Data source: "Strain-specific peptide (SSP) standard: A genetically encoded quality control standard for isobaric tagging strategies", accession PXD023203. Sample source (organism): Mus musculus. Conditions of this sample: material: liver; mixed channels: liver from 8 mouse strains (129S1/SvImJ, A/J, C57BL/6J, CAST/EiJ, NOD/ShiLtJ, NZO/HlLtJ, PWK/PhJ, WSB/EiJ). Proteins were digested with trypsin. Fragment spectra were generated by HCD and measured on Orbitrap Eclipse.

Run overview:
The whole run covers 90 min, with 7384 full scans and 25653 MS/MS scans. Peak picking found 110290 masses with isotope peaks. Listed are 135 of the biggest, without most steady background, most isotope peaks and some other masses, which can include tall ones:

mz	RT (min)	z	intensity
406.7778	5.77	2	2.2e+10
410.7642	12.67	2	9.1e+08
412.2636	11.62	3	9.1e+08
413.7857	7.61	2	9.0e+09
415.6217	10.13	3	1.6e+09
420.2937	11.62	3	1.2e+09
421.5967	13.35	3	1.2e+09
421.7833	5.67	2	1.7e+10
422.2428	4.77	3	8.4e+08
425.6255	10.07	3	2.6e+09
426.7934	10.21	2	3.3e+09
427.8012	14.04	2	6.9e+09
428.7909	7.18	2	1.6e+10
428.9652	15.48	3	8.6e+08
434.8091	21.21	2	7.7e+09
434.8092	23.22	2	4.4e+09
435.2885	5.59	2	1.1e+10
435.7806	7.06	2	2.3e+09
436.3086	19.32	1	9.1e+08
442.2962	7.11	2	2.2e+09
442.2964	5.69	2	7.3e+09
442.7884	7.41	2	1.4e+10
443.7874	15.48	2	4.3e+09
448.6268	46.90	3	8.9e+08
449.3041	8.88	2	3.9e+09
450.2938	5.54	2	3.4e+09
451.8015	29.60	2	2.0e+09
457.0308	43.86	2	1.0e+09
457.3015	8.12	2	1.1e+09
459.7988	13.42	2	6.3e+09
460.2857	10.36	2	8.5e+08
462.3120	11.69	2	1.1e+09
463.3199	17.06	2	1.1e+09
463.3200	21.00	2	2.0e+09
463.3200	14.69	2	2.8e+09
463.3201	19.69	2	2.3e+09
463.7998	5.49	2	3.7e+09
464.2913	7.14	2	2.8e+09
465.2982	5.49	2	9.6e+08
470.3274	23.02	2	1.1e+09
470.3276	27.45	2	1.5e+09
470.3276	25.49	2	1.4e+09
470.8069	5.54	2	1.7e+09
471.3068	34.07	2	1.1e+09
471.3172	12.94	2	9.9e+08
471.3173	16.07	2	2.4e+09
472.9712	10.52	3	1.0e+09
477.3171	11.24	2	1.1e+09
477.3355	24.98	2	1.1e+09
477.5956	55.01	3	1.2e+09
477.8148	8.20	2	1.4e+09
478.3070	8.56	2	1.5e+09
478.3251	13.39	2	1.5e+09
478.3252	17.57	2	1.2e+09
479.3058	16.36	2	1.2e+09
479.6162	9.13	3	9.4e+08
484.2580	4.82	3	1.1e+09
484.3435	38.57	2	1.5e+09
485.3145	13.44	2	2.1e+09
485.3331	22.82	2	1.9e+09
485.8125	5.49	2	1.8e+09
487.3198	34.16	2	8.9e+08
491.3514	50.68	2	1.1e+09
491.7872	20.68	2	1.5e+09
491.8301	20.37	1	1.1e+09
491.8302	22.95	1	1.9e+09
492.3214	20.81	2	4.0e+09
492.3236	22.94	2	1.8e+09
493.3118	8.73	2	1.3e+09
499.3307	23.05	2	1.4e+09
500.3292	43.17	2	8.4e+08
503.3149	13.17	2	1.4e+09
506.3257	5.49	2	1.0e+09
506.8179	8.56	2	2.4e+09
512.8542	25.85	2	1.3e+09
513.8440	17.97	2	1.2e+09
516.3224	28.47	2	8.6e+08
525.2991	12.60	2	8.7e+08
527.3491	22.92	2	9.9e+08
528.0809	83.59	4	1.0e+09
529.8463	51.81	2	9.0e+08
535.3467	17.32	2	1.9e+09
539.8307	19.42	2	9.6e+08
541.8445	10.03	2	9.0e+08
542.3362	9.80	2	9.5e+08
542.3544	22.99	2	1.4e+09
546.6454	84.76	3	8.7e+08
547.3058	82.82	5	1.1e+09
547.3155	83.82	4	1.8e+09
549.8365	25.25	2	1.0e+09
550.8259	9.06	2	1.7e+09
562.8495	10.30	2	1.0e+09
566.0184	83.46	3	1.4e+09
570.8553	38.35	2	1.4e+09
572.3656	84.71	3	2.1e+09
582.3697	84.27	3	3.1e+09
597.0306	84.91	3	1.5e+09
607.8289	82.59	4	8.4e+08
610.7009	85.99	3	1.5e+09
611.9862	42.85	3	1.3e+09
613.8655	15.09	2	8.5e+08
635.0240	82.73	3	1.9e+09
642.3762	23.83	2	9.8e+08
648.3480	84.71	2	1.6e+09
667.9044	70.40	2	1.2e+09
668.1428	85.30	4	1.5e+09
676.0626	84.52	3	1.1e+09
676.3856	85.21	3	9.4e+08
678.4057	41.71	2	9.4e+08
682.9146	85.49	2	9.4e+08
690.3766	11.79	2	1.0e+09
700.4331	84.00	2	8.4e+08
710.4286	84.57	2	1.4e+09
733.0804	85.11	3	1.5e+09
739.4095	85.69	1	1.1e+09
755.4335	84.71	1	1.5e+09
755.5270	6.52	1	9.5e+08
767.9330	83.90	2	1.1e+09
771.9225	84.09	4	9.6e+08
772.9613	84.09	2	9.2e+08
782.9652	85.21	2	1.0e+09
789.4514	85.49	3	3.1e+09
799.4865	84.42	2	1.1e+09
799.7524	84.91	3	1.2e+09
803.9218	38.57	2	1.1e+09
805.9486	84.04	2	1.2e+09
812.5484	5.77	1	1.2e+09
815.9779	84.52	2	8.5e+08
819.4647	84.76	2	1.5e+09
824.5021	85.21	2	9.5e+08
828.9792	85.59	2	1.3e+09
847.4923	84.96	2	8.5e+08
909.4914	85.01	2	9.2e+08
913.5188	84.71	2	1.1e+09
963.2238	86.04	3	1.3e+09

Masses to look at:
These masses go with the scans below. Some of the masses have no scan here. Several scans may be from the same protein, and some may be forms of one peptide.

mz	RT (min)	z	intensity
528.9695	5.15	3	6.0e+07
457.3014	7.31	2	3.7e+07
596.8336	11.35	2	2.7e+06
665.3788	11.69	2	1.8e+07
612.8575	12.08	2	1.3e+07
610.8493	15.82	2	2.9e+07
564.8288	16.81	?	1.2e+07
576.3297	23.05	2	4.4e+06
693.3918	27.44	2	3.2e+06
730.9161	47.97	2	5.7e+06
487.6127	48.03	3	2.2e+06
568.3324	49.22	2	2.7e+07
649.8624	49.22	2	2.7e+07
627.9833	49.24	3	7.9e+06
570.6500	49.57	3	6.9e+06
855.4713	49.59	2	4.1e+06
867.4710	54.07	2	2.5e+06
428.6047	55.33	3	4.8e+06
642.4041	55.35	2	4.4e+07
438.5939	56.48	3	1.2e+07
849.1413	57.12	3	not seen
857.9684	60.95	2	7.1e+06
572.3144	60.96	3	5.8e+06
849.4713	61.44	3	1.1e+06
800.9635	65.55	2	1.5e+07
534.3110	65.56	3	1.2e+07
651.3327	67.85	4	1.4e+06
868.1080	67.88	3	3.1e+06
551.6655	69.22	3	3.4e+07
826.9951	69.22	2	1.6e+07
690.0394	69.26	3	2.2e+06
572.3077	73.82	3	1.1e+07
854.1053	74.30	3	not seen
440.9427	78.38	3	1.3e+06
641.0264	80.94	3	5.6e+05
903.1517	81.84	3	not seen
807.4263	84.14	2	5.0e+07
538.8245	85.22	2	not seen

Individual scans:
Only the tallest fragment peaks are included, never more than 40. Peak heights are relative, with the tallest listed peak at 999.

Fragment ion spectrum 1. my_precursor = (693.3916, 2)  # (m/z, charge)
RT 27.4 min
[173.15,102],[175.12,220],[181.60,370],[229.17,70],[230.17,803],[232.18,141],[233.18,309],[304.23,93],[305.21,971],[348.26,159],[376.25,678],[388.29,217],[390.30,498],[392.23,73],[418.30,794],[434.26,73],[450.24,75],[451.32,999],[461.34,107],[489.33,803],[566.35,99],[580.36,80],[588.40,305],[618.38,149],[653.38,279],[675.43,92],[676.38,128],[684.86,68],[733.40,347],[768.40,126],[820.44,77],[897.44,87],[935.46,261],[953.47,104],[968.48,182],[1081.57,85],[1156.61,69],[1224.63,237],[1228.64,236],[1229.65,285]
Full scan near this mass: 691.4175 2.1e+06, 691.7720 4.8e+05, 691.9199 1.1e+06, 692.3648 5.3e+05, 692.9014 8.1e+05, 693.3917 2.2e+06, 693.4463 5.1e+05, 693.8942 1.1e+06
Peak annotations:
- 451.32: y1
- 305.21: tag ion
- 489.33: b2
- 418.30: b1
- 390.30: a1
- 733.40: b4
- 653.38: y3
- 935.46: b6
- 968.48: y6
- 618.38: b3
- 768.40: y4
- 461.34: a2
- 566.35: y2
- 897.44: y5
- 820.44: b5
Best hit: (+304.21)-LAEDSDK(+304.21) (firm)
Source protein: Arsenite methyltransferase (As3mt, Q91WU5)

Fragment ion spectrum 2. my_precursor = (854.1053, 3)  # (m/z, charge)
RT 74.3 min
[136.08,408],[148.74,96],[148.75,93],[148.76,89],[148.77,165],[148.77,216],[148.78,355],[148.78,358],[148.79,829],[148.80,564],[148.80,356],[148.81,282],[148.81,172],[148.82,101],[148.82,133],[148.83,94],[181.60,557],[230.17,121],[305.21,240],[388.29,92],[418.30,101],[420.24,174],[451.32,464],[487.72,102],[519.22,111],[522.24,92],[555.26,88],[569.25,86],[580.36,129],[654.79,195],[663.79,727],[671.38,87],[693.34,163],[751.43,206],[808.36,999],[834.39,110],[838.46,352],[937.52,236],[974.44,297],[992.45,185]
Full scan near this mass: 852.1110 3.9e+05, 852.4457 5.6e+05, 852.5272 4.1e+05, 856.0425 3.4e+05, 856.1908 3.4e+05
Peak annotations:
- 808.36: b5
- 451.32: y1
- 136.08: Y immonium
- 838.46: y5
- 974.44: b7-H2O
- 305.21: tag ion
- 937.52: y6
- 751.43: y4
- 992.45: b7
- 420.24: b1
- 693.34: b4
- 580.36: y2
- 519.22: internal PSYNG
Best hit: (+304.21)-DGTDDPSYNGALIVSGNEK(+304.21) (firm)
Source protein: ABC-type organic anion transporter ABCA8B (Abca8b, Q8K440)

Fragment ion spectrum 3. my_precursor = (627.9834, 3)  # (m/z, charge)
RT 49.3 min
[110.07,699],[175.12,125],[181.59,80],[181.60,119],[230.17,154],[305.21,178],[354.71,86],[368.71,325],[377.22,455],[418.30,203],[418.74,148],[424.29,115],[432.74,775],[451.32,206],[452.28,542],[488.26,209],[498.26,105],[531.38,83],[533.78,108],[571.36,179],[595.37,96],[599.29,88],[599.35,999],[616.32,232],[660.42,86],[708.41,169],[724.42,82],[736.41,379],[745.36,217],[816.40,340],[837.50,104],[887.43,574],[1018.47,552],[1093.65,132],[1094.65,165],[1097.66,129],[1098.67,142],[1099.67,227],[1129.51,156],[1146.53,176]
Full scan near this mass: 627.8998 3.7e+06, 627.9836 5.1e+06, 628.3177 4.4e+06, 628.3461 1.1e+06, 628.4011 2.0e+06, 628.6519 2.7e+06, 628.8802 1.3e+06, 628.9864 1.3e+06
Peak annotations:
- 599.35: b2
- 432.74: b4^2+
- 110.07: H immonium
- 887.43: y9
- 1018.47: y10
- 452.28: b1
- 736.41: b3
- 816.40: y8
- 368.71: b3^2+
- 616.32: y6
- 745.36: y7
- 488.26: y5
- 571.36: a2
- 305.21: tag ion
- 1146.53: y11
- 708.41: a3
- 1129.51: y11-NH3
- 175.12: y1
- 424.29: a1
- 533.78: b6^2+
- 498.26: b5^2+
- 599.29: y6-NH3
Best hit: (+304.21)-FFHQMAAEQGQAGR (firm)
Source protein: Proline dehydrogenase 1, mitochondrial (Prodh, Q9WU79)

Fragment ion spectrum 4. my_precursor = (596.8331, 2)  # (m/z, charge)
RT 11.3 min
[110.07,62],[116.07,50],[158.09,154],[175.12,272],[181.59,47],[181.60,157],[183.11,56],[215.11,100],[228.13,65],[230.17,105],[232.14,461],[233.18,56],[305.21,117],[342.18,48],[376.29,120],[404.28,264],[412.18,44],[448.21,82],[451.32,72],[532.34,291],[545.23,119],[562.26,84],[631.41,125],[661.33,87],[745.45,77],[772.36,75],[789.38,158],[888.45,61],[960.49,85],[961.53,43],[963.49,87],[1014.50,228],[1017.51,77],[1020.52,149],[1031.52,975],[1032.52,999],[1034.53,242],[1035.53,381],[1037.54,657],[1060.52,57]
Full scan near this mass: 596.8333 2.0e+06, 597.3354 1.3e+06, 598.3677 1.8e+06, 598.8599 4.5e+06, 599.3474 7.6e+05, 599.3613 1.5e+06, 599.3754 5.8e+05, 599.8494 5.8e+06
Peak annotations:
- 232.14: y2
- 532.34: b2
- 175.12: y1
- 404.28: b1
- 789.38: y7
- 158.09: y1-NH3
- 631.41: b3
- 376.29: a1
- 545.23: y5-NH3
- 305.21: tag ion
- 215.11: y2-NH3
- 661.33: y6
- 562.26: y5
- 448.21: y4
- 745.45: b4
- 772.36: y7-NH3
- 342.18: internal QVN
- 961.53: b6
Best hit: (+304.21)-VQVNSEGR (firm)
Source protein: Pyridine nucleotide-disulfide oxidoreductase domain-containing protein 2 (Pyroxd2, B9EIT1)

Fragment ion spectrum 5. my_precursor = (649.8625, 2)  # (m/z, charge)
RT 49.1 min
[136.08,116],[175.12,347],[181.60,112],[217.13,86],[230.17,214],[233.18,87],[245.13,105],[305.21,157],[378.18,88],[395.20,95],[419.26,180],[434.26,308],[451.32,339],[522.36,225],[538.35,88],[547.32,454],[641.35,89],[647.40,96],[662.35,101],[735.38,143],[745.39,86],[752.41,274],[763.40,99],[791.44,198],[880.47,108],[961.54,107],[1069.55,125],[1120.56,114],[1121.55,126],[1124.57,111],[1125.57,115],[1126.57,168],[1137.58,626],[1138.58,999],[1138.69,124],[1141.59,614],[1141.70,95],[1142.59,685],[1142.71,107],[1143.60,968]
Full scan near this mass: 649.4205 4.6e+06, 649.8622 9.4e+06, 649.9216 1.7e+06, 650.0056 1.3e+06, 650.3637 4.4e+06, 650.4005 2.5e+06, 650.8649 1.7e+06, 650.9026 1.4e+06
Peak annotations:
- 547.32: b2
- 175.12: y1
- 752.41: y6
- 791.44: b4
- 419.26: b1
- 305.21: tag ion
- 735.38: y6-NH3
- 136.08: Y immonium
- 880.47: y7
- 961.54: b6
- 395.20: y3
- 641.35: precursor-NH3^2+
- 378.18: y3-NH3
Best hit: (+304.21)-NQPFLGYR (firm)
Source protein: Long-chain fatty acid transport protein 5 (Slc27a5, Q4LDG0)

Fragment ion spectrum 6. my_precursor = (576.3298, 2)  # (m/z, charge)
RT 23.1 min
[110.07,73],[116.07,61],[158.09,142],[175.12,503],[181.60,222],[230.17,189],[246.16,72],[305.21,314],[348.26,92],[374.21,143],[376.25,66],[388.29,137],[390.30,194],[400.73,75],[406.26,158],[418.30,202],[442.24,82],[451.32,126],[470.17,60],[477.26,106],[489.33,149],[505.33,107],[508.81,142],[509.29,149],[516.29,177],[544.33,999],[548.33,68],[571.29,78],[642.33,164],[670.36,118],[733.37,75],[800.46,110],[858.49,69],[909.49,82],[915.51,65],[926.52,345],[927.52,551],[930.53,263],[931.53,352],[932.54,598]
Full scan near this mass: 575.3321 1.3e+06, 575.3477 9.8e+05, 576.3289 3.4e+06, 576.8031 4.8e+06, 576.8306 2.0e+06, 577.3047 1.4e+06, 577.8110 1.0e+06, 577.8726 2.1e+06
Peak annotations:
- 544.33: precursor-CH4SO^2+
- 175.12: y1
- 305.21: tag ion
- 418.30: b1
- 390.30: a1
- 516.29: y5
- 489.33: b2
- 158.09: y1-NH3
- 670.36: y7-CH4SO
- 800.46: b6-CH4SO
- 442.24: y4-NH3
Best hit: (+304.21)-LAM(+15.99)GNGLR (firm)
Source protein: Long-chain fatty acid transport protein 5 (Slc27a5, Q4LDG0)

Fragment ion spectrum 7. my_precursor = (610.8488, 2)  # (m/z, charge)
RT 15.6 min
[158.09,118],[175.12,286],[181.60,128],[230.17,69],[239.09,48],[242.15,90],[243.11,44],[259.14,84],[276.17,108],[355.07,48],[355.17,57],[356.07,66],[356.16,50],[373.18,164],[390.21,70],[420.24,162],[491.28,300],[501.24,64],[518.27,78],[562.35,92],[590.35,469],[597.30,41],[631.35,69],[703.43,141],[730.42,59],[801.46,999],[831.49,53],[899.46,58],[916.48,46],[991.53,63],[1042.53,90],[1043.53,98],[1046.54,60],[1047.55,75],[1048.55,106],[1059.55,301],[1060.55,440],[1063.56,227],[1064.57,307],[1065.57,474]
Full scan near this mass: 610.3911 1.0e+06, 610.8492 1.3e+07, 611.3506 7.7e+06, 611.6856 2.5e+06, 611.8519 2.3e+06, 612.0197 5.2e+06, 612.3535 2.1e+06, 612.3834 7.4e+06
Peak annotations:
- 801.46: y7
- 590.35: b3
- 491.28: b2
- 175.12: y1
- 373.18: y3-NH3
- 420.24: b1
- 703.43: b4
- 158.09: y1-NH3
- 276.17: y2
- 562.35: a3
- 242.15: internal IQ
- 259.14: y2-NH3
- 518.27: y4
- 390.21: y3
- 631.35: y5
- 501.24: y4-NH3
- 730.42: y6
- 831.49: b5
- 243.11: internal QN
Best hit: (+304.21)-DAVIQNTR (firm)
Source protein: Long-chain fatty acid transport protein 5 (Slc27a5, Q4LDG0)

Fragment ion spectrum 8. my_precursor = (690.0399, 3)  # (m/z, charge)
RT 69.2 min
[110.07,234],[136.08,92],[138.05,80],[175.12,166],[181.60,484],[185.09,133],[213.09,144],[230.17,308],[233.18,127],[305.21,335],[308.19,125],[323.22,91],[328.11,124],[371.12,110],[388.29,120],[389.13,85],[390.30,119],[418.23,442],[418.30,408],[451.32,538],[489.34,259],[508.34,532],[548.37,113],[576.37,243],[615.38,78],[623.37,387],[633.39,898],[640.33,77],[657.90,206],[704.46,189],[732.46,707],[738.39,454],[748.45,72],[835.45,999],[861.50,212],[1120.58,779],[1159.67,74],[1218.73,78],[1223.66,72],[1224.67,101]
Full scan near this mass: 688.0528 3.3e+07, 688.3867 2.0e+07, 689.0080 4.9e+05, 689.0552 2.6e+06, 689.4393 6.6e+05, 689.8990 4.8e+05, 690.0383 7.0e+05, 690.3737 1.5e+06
Peak annotations:
- 835.45: y5
- 633.39: b4
- 1120.58: b9
- 732.46: b5
- 451.32: y1
- 508.34: y2
- 738.39: y4
- 418.23: y5^2+
- 418.30: b1
- 623.37: y3
- 305.21: tag ion
- 489.34: b2
- 576.37: b3
- 861.50: b6
- 704.46: a5
- 213.09: internal PD
- 185.09: internal PD-CO
- 328.11: internal PDD
- 390.30: a1
- 548.37: a3
- 389.13: internal EGSD
- 615.38: b4-H2O
Best hit: (+304.21)-LASGVEGSDIPDDGK(+304.21) (firm)
Source protein: Serine/threonine-protein kinase OSR1 (Oxsr1, Q6P9R2)

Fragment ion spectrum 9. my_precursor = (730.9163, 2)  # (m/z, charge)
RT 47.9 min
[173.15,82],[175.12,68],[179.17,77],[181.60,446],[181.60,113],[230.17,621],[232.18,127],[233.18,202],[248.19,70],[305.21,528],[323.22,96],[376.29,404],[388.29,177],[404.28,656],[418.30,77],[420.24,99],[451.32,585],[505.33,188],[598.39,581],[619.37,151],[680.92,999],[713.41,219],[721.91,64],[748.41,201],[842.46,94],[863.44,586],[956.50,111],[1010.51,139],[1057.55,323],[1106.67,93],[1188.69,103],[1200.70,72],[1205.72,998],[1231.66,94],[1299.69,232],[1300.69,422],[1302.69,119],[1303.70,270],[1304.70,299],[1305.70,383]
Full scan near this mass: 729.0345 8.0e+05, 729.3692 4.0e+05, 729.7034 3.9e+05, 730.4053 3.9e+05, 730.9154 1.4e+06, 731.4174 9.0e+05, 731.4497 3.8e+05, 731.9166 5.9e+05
Peak annotations:
- 404.28: b1
- 863.44: b5
- 451.32: y1
- 598.39: y2
- 305.21: tag ion
- 376.29: a1
- 1057.55: y6
- 713.41: y3
- 748.41: b4
- 505.33: b2
- 619.37: b3
- 1010.51: b6
- 956.50: y5
- 842.46: y4
- 721.91: precursor-H2O^2+
Best hit: (+304.21)-VTNEDFK(+304.21) (firm)
Source protein: 26S proteasome regulatory subunit 4 (Psmc1, P62192)

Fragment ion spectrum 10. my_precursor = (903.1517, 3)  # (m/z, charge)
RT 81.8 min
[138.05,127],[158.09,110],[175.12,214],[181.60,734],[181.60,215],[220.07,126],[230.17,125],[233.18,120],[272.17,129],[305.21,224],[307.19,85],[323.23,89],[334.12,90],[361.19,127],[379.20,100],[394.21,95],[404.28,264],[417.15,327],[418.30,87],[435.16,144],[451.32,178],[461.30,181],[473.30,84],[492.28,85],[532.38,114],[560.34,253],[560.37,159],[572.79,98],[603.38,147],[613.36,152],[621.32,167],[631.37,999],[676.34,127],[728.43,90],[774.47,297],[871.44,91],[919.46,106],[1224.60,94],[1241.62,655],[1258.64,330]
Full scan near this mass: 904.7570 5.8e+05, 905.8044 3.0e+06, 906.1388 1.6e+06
Peak annotations: none made
Best hit: not identified

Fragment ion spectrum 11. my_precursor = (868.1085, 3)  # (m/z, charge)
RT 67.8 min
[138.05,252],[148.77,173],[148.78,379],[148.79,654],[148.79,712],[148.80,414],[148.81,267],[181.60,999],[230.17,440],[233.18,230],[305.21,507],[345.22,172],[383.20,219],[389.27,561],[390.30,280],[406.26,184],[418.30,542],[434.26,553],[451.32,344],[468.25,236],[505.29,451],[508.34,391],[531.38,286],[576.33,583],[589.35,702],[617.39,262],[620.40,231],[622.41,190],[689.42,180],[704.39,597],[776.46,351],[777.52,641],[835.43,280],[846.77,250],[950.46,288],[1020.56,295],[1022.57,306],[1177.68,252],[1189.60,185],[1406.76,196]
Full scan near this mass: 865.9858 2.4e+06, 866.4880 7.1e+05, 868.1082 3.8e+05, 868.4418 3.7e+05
Peak annotations:
- 589.35: y8^2+
- 777.52: y4
- 704.39: b4
- 576.33: b3
- 389.27: y4^2+
- 434.26: b1
- 305.21: tag ion
- 505.29: b2
- 508.34: y2
- 451.32: y1
- 950.46: b6
- 835.43: b5
- 1177.68: y8
- 846.77: precursor-CH4SO^3+
- 1406.76: y10
- 406.26: a1
Best hit: (+304.21)-EAAQMDM(+15.99)VNDGVEDLRGK(+304.21) (firm)
Source protein: Glutathione S-transferase P 1 (Gstp1, P19157)

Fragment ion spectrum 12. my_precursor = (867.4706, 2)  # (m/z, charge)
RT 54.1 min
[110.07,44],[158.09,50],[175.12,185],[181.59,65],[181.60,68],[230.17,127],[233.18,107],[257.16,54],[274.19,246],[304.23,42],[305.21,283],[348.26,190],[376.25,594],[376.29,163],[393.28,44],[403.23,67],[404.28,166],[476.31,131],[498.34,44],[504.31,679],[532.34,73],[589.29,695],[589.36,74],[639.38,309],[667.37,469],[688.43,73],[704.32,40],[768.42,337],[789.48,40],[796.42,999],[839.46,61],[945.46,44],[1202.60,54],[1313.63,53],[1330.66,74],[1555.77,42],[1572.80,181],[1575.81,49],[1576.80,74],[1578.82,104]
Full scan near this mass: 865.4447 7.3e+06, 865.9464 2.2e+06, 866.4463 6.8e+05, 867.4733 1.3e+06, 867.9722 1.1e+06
Peak annotations:
- 589.29: y5
- 305.21: tag ion
- 274.19: y2
- 175.12: y1
- 404.28: b1
- 376.29: a1
- 1330.66: y12
- 589.36: b3
- 688.43: b4
- 532.34: b2
- 403.23: y3
- 1202.60: y11
- 257.16: y2-NH3
- 1313.63: y12-NH3
- 158.09: y1-NH3
- 945.46: y8
- 704.32: y6
- 789.48: b5
Best hit: (+304.21)-VQGVTLQDGEEVR (firm)
Source protein: Pyridine nucleotide-disulfide oxidoreductase domain-containing protein 2 (Pyroxd2, B9EIT1)

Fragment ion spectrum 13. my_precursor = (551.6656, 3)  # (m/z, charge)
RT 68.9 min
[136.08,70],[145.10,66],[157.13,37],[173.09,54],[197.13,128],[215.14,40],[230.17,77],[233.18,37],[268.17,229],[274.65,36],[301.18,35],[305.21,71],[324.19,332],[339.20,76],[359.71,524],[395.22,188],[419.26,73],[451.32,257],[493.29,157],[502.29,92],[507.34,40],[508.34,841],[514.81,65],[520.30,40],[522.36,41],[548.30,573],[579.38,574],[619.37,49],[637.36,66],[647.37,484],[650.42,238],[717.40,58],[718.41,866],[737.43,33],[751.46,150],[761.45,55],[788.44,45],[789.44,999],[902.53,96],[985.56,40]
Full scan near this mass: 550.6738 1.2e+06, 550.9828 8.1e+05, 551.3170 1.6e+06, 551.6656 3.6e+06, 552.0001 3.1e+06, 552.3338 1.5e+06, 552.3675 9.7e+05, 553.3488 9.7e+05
Peak annotations:
- 789.44: b5
- 718.41: b4
- 508.34: y2
- 579.38: y3
- 548.30: b2
- 647.37: b3
- 451.32: y1
- 650.42: y4
- 751.46: y5
- 197.13: internal LT-H2O
- 902.53: b6
- 419.26: b1
- 305.21: tag ion
- 145.10: internal TA-CO
- 761.45: a5
- 173.09: internal TA
- 619.37: a3
- 215.14: internal LT
- 985.56: b7-H2O
- 520.30: a2
Best hit: (+304.21)-NEVAALTAAGK(+304.21) (firm)
Source protein: ATP synthase F(1) complex subunit gamma, mitochondrial (Atp5f1c, Q91VR2)

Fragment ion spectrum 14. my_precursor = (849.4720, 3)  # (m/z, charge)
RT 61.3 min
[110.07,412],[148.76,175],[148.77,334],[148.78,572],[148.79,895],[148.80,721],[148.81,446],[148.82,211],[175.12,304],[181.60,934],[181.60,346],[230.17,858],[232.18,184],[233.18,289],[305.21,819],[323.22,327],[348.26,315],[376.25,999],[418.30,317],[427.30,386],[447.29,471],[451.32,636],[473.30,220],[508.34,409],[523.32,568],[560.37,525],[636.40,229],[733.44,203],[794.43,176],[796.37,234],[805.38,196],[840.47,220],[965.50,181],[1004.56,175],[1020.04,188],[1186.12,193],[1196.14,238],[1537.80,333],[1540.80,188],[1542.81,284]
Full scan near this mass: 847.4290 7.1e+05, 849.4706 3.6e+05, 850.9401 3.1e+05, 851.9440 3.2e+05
Peak annotations:
- 376.25: b1
- 305.21: tag ion
- 451.32: y1
- 523.32: b2
- 110.07: H immonium
- 508.34: y2
- 348.26: a1
- 636.40: b3
- 1020.04: b16^2+
- 794.43: y5
- 1004.56: y7
Best hit: (+304.21)-AFLSSPEHVNRPINGN(+0.98)GK(+304.21) (fair)
Source protein: Glutathione S-transferase P 1 (Gstp1, P19157) (or a close relative), if the peptide is right

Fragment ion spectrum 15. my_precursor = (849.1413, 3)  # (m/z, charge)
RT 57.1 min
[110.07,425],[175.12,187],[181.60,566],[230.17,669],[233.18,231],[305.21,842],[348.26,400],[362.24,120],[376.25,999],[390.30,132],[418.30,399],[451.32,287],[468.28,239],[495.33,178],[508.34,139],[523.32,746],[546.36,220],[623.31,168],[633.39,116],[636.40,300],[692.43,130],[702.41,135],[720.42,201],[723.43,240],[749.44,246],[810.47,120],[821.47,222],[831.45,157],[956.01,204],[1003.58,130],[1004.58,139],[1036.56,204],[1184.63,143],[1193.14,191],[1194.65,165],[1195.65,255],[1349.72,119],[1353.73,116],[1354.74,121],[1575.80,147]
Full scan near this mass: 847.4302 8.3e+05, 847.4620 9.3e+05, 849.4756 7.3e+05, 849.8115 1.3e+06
Peak annotations:
- 376.25: b1
- 305.21: tag ion
- 523.32: b2
- 110.07: H immonium
- 348.26: a1
- 636.40: b3
- 451.32: y1
- 723.43: b4
- 1036.56: b7
- 495.33: a2
- 508.34: y2
- 1004.58: y7 iso1
- 1003.58: y7
- 810.47: b5
Best hit: (+304.21)-AFLSSPEHVNRPINGNGK(+304.21) (firm)
Source protein: Glutathione S-transferase P 1 (Gstp1, P19157) (or a close relative)

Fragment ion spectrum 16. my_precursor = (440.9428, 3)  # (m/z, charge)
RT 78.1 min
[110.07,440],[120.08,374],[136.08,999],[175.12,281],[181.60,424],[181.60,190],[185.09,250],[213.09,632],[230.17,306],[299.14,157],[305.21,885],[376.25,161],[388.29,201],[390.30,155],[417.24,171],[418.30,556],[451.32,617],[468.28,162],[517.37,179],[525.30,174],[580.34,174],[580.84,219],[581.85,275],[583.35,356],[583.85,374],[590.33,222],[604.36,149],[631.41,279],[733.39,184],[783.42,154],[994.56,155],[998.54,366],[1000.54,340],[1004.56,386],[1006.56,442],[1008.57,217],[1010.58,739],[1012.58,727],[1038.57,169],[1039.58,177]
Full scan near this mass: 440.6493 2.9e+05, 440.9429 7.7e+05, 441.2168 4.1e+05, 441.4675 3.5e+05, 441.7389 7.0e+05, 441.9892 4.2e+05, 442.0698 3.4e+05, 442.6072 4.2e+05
Peak annotations: none made
Best hit: none found

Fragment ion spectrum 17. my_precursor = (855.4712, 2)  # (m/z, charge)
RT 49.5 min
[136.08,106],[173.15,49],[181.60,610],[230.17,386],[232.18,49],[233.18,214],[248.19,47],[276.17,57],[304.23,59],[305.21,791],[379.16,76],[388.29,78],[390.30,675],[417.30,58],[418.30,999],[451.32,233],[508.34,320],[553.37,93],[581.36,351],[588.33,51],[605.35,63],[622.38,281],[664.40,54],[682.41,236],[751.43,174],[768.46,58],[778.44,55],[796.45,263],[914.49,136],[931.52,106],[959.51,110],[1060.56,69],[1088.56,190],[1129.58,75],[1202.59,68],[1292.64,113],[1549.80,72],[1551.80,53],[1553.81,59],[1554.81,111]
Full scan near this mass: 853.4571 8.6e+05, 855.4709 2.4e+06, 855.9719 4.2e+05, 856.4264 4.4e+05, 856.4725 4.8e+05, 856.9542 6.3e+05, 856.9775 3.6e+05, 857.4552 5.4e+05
Peak annotations:
- 418.30: b1
- 305.21: tag ion
- 390.30: a1
- 581.36: b2
- 508.34: y2
- 622.38: y3
- 796.45: b4
- 682.41: b3
- 451.32: y1
- 1088.56: b6
- 751.43: y4
- 914.49: y5
- 1292.64: y8
- 959.51: b5
- 931.52: a5
- 136.08: Y immonium
- 553.37: a2
- 379.16: internal YTN
- 1129.58: y7
- 1060.56: a6
- 1202.59: b7
- 605.35: y3-NH3
- 768.46: a4
- 778.44: b4-H2O
- 664.40: b3-H2O
Best hit: (+304.21)-IYTNYENGK(+304.21) (firm)
Source protein: Glutathione S-transferase P 1 (Gstp1, P19157)

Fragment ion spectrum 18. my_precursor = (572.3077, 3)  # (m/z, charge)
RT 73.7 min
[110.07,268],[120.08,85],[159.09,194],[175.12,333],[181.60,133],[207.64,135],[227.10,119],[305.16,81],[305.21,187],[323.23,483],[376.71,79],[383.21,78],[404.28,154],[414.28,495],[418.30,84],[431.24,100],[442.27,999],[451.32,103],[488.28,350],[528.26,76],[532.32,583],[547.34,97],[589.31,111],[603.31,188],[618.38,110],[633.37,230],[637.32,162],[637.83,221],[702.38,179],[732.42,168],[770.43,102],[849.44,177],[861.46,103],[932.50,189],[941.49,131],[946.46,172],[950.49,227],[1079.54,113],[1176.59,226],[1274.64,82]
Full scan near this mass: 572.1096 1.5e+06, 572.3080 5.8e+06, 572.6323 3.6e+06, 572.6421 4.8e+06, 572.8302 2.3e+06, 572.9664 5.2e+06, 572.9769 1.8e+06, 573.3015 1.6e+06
Peak annotations:
- 442.27: b1
- 414.28: a1
- 488.28: y4
- 175.12: y1
- 110.07: H immonium
- 950.49: y8
- 1176.59: y10
- 637.83: y11^2+ iso1
- 603.31: y5
- 305.21: tag ion
- 702.38: y6
- 849.44: y7
- 637.32: y11^2+
- 227.10: internal PE
- 1079.54: y9
- 120.08: F immonium
- 383.21: b4^2+
Best hit: (+304.21)-HPPETFVDALER (firm)
Source protein: Long-chain fatty acid transport protein 5 (Slc27a5, Q4LDG0)

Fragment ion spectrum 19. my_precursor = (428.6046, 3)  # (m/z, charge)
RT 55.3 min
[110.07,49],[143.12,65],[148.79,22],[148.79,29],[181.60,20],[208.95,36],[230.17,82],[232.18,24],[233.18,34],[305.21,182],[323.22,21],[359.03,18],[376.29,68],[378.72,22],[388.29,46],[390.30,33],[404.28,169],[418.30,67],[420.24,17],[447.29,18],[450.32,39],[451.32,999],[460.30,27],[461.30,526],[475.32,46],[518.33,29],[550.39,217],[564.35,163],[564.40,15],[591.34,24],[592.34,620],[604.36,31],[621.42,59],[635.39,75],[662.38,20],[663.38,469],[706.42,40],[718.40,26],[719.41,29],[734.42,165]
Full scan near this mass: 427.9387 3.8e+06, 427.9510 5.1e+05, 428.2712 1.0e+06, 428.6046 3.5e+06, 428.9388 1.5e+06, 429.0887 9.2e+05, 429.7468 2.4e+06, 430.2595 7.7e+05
Peak annotations:
- 451.32: y1
- 592.34: b3
- 461.30: b2
- 663.38: b4
- 550.39: y2
- 305.21: tag ion
- 404.28: b1
- 734.42: b5
- 564.35: a3
- 635.39: a4
- 376.29: a1
- 621.42: y3
- 706.42: a5
Best hit: (+304.21)-VGMAAVK(+304.21) (firm)
Source protein: Long-chain fatty acid transport protein 5 (Slc27a5, Q4LDG0)

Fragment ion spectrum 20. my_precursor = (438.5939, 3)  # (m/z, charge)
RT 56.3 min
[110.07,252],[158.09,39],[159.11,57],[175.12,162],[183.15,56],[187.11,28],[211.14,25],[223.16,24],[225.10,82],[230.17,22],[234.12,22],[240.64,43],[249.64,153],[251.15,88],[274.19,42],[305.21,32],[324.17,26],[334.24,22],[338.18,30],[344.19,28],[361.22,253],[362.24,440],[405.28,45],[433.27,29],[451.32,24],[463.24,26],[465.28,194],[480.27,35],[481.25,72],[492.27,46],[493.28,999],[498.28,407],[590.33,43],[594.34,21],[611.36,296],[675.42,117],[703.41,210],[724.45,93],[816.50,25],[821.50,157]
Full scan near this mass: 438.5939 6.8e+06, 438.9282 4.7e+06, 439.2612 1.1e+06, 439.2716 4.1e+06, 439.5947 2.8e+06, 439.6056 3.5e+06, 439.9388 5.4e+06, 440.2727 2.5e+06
Peak annotations:
- 493.28: b2
- 362.24: b1
- 498.28: y4
- 611.36: y5
- 361.22: y3
- 110.07: H immonium
- 703.41: b4
- 465.28: a2
- 175.12: y1
- 821.50: y7
- 249.64: y4^2+
- 675.42: a4
- 724.45: y6
- 251.15: internal LH
- 225.10: internal HS
- 481.25: y4-NH3
- 159.11: internal SV-CO
- 183.15: internal PL-CO
- 240.64: y4-H2O^2+
- 590.33: b3
- 274.19: y2
- 158.09: y1-NH3
- 480.27: y4-H2O
- 305.21: tag ion
- 338.18: internal LHS
- 187.11: internal SV
- 344.19: y3-NH3
- 324.17: internal HSV
- 816.50: b5
- 211.14: internal PL
- 223.16: internal LH-CO
- 334.24: a1
- 594.34: y5-NH3
Best hit: (+304.21)-GMPLLHSVR (firm)
Source protein: Long-chain fatty acid transport protein 5 (Slc27a5, Q4LDG0)

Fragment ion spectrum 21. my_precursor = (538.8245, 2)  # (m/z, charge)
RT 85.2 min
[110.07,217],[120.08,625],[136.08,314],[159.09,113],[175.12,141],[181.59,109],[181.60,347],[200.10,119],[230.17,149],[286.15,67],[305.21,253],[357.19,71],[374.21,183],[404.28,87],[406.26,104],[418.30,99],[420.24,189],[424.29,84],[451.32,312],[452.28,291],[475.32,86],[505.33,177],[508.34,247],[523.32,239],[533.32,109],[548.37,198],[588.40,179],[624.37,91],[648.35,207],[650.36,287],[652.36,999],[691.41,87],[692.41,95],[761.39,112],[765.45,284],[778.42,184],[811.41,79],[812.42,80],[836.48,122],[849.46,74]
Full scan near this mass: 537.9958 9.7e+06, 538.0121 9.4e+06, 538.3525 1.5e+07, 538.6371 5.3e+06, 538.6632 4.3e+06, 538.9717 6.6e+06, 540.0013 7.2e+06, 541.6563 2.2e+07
Peak annotations: none made
Best hit: none found

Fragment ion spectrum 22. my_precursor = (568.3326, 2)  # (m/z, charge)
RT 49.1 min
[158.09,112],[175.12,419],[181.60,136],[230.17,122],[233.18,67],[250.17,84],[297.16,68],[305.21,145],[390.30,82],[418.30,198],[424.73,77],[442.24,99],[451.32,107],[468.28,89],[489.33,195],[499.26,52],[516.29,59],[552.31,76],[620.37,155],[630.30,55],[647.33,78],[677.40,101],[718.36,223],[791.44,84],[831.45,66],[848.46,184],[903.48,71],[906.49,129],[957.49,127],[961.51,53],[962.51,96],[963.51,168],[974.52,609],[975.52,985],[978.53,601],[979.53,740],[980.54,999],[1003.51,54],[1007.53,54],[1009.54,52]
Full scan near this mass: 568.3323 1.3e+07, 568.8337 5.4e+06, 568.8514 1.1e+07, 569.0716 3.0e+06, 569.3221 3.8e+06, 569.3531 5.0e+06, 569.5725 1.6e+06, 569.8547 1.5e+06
Relative to scan 6, this peptide measures about 15.99 Da lighter. The peaks in common include scan 6's b1, b2, y1 and y5.
Peak annotations:
- 175.12: y1
- 718.36: y7
- 418.30: b1
- 489.33: b2
- 848.46: b6
- 620.37: b3
- 305.21: tag ion
- 158.09: y1-NH3
- 677.40: b4
- 442.24: y4-NH3
- 791.44: b5
- 390.30: a1
- 647.33: y6
- 516.29: y5
- 630.30: y6-NH3
- 499.26: y5-NH3
Best hit: (+304.21)-LAMGNGLR (firm)
Source protein: Long-chain fatty acid transport protein 5 (Slc27a5, Q4LDG0)

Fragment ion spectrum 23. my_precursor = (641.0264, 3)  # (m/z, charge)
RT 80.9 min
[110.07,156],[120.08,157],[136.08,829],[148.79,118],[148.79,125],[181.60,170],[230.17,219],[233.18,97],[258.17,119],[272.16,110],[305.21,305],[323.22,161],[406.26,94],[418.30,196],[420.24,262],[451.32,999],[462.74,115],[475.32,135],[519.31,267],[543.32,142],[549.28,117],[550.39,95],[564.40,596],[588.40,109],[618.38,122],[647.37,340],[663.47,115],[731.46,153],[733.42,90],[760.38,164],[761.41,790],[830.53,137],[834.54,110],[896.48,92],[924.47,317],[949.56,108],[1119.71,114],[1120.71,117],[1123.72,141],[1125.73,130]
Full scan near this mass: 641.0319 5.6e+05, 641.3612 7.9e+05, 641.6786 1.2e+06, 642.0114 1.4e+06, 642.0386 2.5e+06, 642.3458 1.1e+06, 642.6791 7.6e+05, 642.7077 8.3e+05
Peak annotations:
- 451.32: y1
- 136.08: Y immonium
- 761.41: b4
- 564.40: y2
- 647.37: b3
- 924.47: b5
- 305.21: tag ion
- 519.31: b2
- 420.24: b1
- 663.47: y3
- 834.54: y5
- 896.48: a5
- 733.42: a4
Best hit: (+304.21)-DVQNYYGNVLK(+304.21) (firm)
Source protein: Arsenite methyltransferase (As3mt, Q91WU5)

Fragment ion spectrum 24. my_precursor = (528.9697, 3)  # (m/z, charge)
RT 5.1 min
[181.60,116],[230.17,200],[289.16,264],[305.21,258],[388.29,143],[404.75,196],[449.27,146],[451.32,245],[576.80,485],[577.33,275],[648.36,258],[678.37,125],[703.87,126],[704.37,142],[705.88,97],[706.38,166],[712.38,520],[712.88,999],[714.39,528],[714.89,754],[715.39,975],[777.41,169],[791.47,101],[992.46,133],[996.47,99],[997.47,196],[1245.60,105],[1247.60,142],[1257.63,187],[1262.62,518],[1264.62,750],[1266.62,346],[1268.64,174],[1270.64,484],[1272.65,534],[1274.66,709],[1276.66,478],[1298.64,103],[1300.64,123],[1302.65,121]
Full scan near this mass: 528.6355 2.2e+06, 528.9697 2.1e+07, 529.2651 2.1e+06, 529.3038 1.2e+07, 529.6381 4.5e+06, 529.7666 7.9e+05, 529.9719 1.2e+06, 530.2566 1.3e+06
Peak annotations:
- 577.33: b3
- 648.36: b4
- 305.21: tag ion
- 451.32: y1
- 404.75: y4^2+
- 777.41: b5
- 449.27: b2
- 791.47: y4-NH3
Best hit: (+304.21)-GSQAESNRK(+304.21) (good)
Source protein: Long-chain fatty acid transport protein 5 (Slc27a5, Q4LDG0)

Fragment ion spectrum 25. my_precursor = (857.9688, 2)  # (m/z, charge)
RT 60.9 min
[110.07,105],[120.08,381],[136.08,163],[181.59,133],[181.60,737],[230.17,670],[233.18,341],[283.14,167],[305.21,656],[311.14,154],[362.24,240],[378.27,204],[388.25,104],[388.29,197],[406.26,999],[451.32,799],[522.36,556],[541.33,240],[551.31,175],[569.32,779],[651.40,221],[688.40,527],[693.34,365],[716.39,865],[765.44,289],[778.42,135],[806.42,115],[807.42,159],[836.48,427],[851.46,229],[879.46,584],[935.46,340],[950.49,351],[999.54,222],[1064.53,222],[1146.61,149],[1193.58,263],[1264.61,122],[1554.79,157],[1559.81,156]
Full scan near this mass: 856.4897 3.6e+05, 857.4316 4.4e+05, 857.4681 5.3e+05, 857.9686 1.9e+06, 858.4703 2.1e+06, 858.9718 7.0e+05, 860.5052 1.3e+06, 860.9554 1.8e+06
Peak annotations:
- 406.26: b1
- 716.39: b3
- 451.32: y1
- 569.32: b2
- 305.21: tag ion
- 879.46: b4
- 522.36: y2
- 688.40: a3
- 836.48: y5
- 120.08: F immonium
- 950.49: b5
- 765.44: y4
- 1193.58: b7
- 541.33: a2
- 851.46: a4
- 999.54: y6
- 1064.53: b6
- 651.40: y3
- 378.27: a1
- 551.31: b2-H2O
- 283.14: internal YF-CO
- 136.08: Y immonium
- 311.14: internal YF
- 1146.61: y7
- 1264.61: b8
Best hit: (+304.21)-TYFYANEAK(+304.21) (firm)
Source protein: Proline dehydrogenase 1, mitochondrial (Prodh, Q9WU79)

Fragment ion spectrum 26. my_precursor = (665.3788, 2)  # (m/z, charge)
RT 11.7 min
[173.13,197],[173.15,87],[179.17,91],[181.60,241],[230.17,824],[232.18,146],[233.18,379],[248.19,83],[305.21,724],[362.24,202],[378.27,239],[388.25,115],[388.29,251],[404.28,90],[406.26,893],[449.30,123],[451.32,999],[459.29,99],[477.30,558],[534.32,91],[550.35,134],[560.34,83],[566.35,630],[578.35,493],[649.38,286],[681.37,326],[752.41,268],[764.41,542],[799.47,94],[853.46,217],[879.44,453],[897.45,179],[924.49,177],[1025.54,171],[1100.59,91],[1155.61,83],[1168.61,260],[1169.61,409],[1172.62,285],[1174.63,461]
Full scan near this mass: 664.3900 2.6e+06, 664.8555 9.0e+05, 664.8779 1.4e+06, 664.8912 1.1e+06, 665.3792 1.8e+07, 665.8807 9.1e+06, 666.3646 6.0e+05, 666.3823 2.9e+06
Peak annotations:
- 451.32: y1
- 406.26: b1
- 305.21: tag ion
- 566.35: y2
- 477.30: b2
- 764.41: b5
- 578.35: b3
- 879.44: b6
- 681.37: y3
- 649.38: b4
- 752.41: y4
- 378.27: a1
- 853.46: y5
- 924.49: y6
- 550.35: a3
- 449.30: a2
- 459.29: b2-H2O
- 560.34: b3-H2O
Best hit: (+304.21)-TATADDK(+304.21) (firm)
Source protein: Transcription factor BTF3 (Btf3, Q64152) (or a close relative)

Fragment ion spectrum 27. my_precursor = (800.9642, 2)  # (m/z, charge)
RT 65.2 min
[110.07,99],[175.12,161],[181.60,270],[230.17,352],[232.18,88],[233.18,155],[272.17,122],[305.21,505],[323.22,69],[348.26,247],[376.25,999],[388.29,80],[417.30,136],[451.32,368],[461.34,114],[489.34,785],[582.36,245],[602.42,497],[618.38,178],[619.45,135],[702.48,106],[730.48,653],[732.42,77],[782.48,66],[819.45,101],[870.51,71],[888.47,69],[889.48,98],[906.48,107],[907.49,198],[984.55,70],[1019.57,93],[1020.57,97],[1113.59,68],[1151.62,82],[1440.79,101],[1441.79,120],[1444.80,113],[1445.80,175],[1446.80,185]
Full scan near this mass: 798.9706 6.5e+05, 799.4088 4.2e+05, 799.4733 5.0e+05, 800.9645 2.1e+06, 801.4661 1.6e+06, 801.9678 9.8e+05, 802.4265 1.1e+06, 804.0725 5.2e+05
Peak annotations:
- 376.25: b1
- 489.34: b2
- 305.21: tag ion
- 451.32: y1
- 348.26: a1
- 582.36: y2
- 618.38: b3
- 461.34: a2
- 906.48: b6
- 819.45: b5
- 1020.57: b7 iso1
- 1019.57: b7
- 732.42: b4
- 888.47: b6-H2O
- 782.48: y4
Best hit: (+304.21)-ALENSSIMK(+304.21) (firm)
Source protein: Proline dehydrogenase 1, mitochondrial (Prodh, Q9WU79)

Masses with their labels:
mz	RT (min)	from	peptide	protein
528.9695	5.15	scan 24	(+304.21)-GSQAESNRK(+304.21)	Slc27a5
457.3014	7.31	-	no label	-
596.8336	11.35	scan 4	(+304.21)-VQVNSEGR	Pyroxd2
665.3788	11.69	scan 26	(+304.21)-TATADDK(+304.21)	Btf3 (or a close relative)
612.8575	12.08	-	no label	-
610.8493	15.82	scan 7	(+304.21)-DAVIQNTR	Slc27a5
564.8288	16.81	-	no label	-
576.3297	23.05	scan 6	(+304.21)-LAM(+15.99)GNGLR	Slc27a5
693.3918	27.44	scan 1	(+304.21)-LAEDSDK(+304.21)	As3mt
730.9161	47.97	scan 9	(+304.21)-VTNEDFK(+304.21)	Psmc1
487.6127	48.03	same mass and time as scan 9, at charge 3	(+304.21)-VTNEDFK(+304.21)	Psmc1
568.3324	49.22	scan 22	(+304.21)-LAMGNGLR	Slc27a5
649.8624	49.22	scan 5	(+304.21)-NQPFLGYR	Slc27a5
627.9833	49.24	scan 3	(+304.21)-FFHQMAAEQGQAGR	Prodh
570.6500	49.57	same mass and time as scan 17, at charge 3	(+304.21)-IYTNYENGK(+304.21)	Gstp1
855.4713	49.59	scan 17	(+304.21)-IYTNYENGK(+304.21)	Gstp1
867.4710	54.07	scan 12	(+304.21)-VQGVTLQDGEEVR	Pyroxd2
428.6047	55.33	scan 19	(+304.21)-VGMAAVK(+304.21)	Slc27a5
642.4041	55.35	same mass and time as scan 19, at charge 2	(+304.21)-VGMAAVK(+304.21)	Slc27a5
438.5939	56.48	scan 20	(+304.21)-GMPLLHSVR	Slc27a5
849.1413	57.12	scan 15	(+304.21)-AFLSSPEHVNRPINGNGK(+304.21)	Gstp1 (or a close relative)
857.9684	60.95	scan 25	(+304.21)-TYFYANEAK(+304.21)	Prodh
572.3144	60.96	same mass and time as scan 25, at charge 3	(+304.21)-TYFYANEAK(+304.21)	Prodh
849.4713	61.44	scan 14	(+304.21)-AFLSSPEHVNRPINGN(+0.98)GK(+304.21) (uncertain)	Gstp1 (or a close relative), if the peptide is right
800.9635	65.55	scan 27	(+304.21)-ALENSSIMK(+304.21)	Prodh
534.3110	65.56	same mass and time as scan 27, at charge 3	(+304.21)-ALENSSIMK(+304.21)	Prodh
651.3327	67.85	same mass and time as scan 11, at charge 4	(+304.21)-EAAQMDM(+15.99)VNDGVEDLRGK(+304.21)	Gstp1
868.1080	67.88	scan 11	(+304.21)-EAAQMDM(+15.99)VNDGVEDLRGK(+304.21)	Gstp1
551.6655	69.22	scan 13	(+304.21)-NEVAALTAAGK(+304.21)	Atp5f1c
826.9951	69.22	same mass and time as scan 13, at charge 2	(+304.21)-NEVAALTAAGK(+304.21)	Atp5f1c
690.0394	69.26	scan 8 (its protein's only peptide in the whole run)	(+304.21)-LASGVEGSDIPDDGK(+304.21)	Oxsr1 (rests on one peptide)
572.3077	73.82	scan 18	(+304.21)-HPPETFVDALER	Slc27a5
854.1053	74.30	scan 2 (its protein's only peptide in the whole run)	(+304.21)-DGTDDPSYNGALIVSGNEK(+304.21)	Abca8b (rests on one peptide)
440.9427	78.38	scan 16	no label	-
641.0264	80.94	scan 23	(+304.21)-DVQNYYGNVLK(+304.21)	As3mt
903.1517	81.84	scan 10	no label	-
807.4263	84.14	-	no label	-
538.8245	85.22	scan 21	no label	-

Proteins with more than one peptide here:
- Scans 1 and 23: 2 peptides of Arsenite methyltransferase (As3mt, Q91WU5). These scans cover residues 13-23 and 350-356 of its 376 residues.
- Scans 3, 25 and 27: 3 peptides of Proline dehydrogenase 1, mitochondrial (Prodh, Q9WU79). These scans cover residues 198-206, 256-269 and 564-572 of its 599 residues.
- Scans 4 and 12: 2 peptides of Pyridine nucleotide-disulfide oxidoreductase domain-containing protein 2 (Pyroxd2, B9EIT1). These scans cover residues 314-334 of its 581 residues.
- Scans 5, 6, 7, 18, 19, 20, 22 and 24: 7 peptides of Long-chain fatty acid transport protein 5 (Slc27a5, Q4LDG0). These scans cover residues 110-121, 164-171, 209-217, 404-411, 501-517 and 593-599 of its 689 residues.
- Scans 11, 15 and 17: 3 peptides of Glutathione S-transferase P 1 (Gstp1, P19157). These scans cover residues 86-103, 108-116 and 192-209 of its 210 residues. 1 of the peptides could also come from a close relative. Scan 14 may belong here too.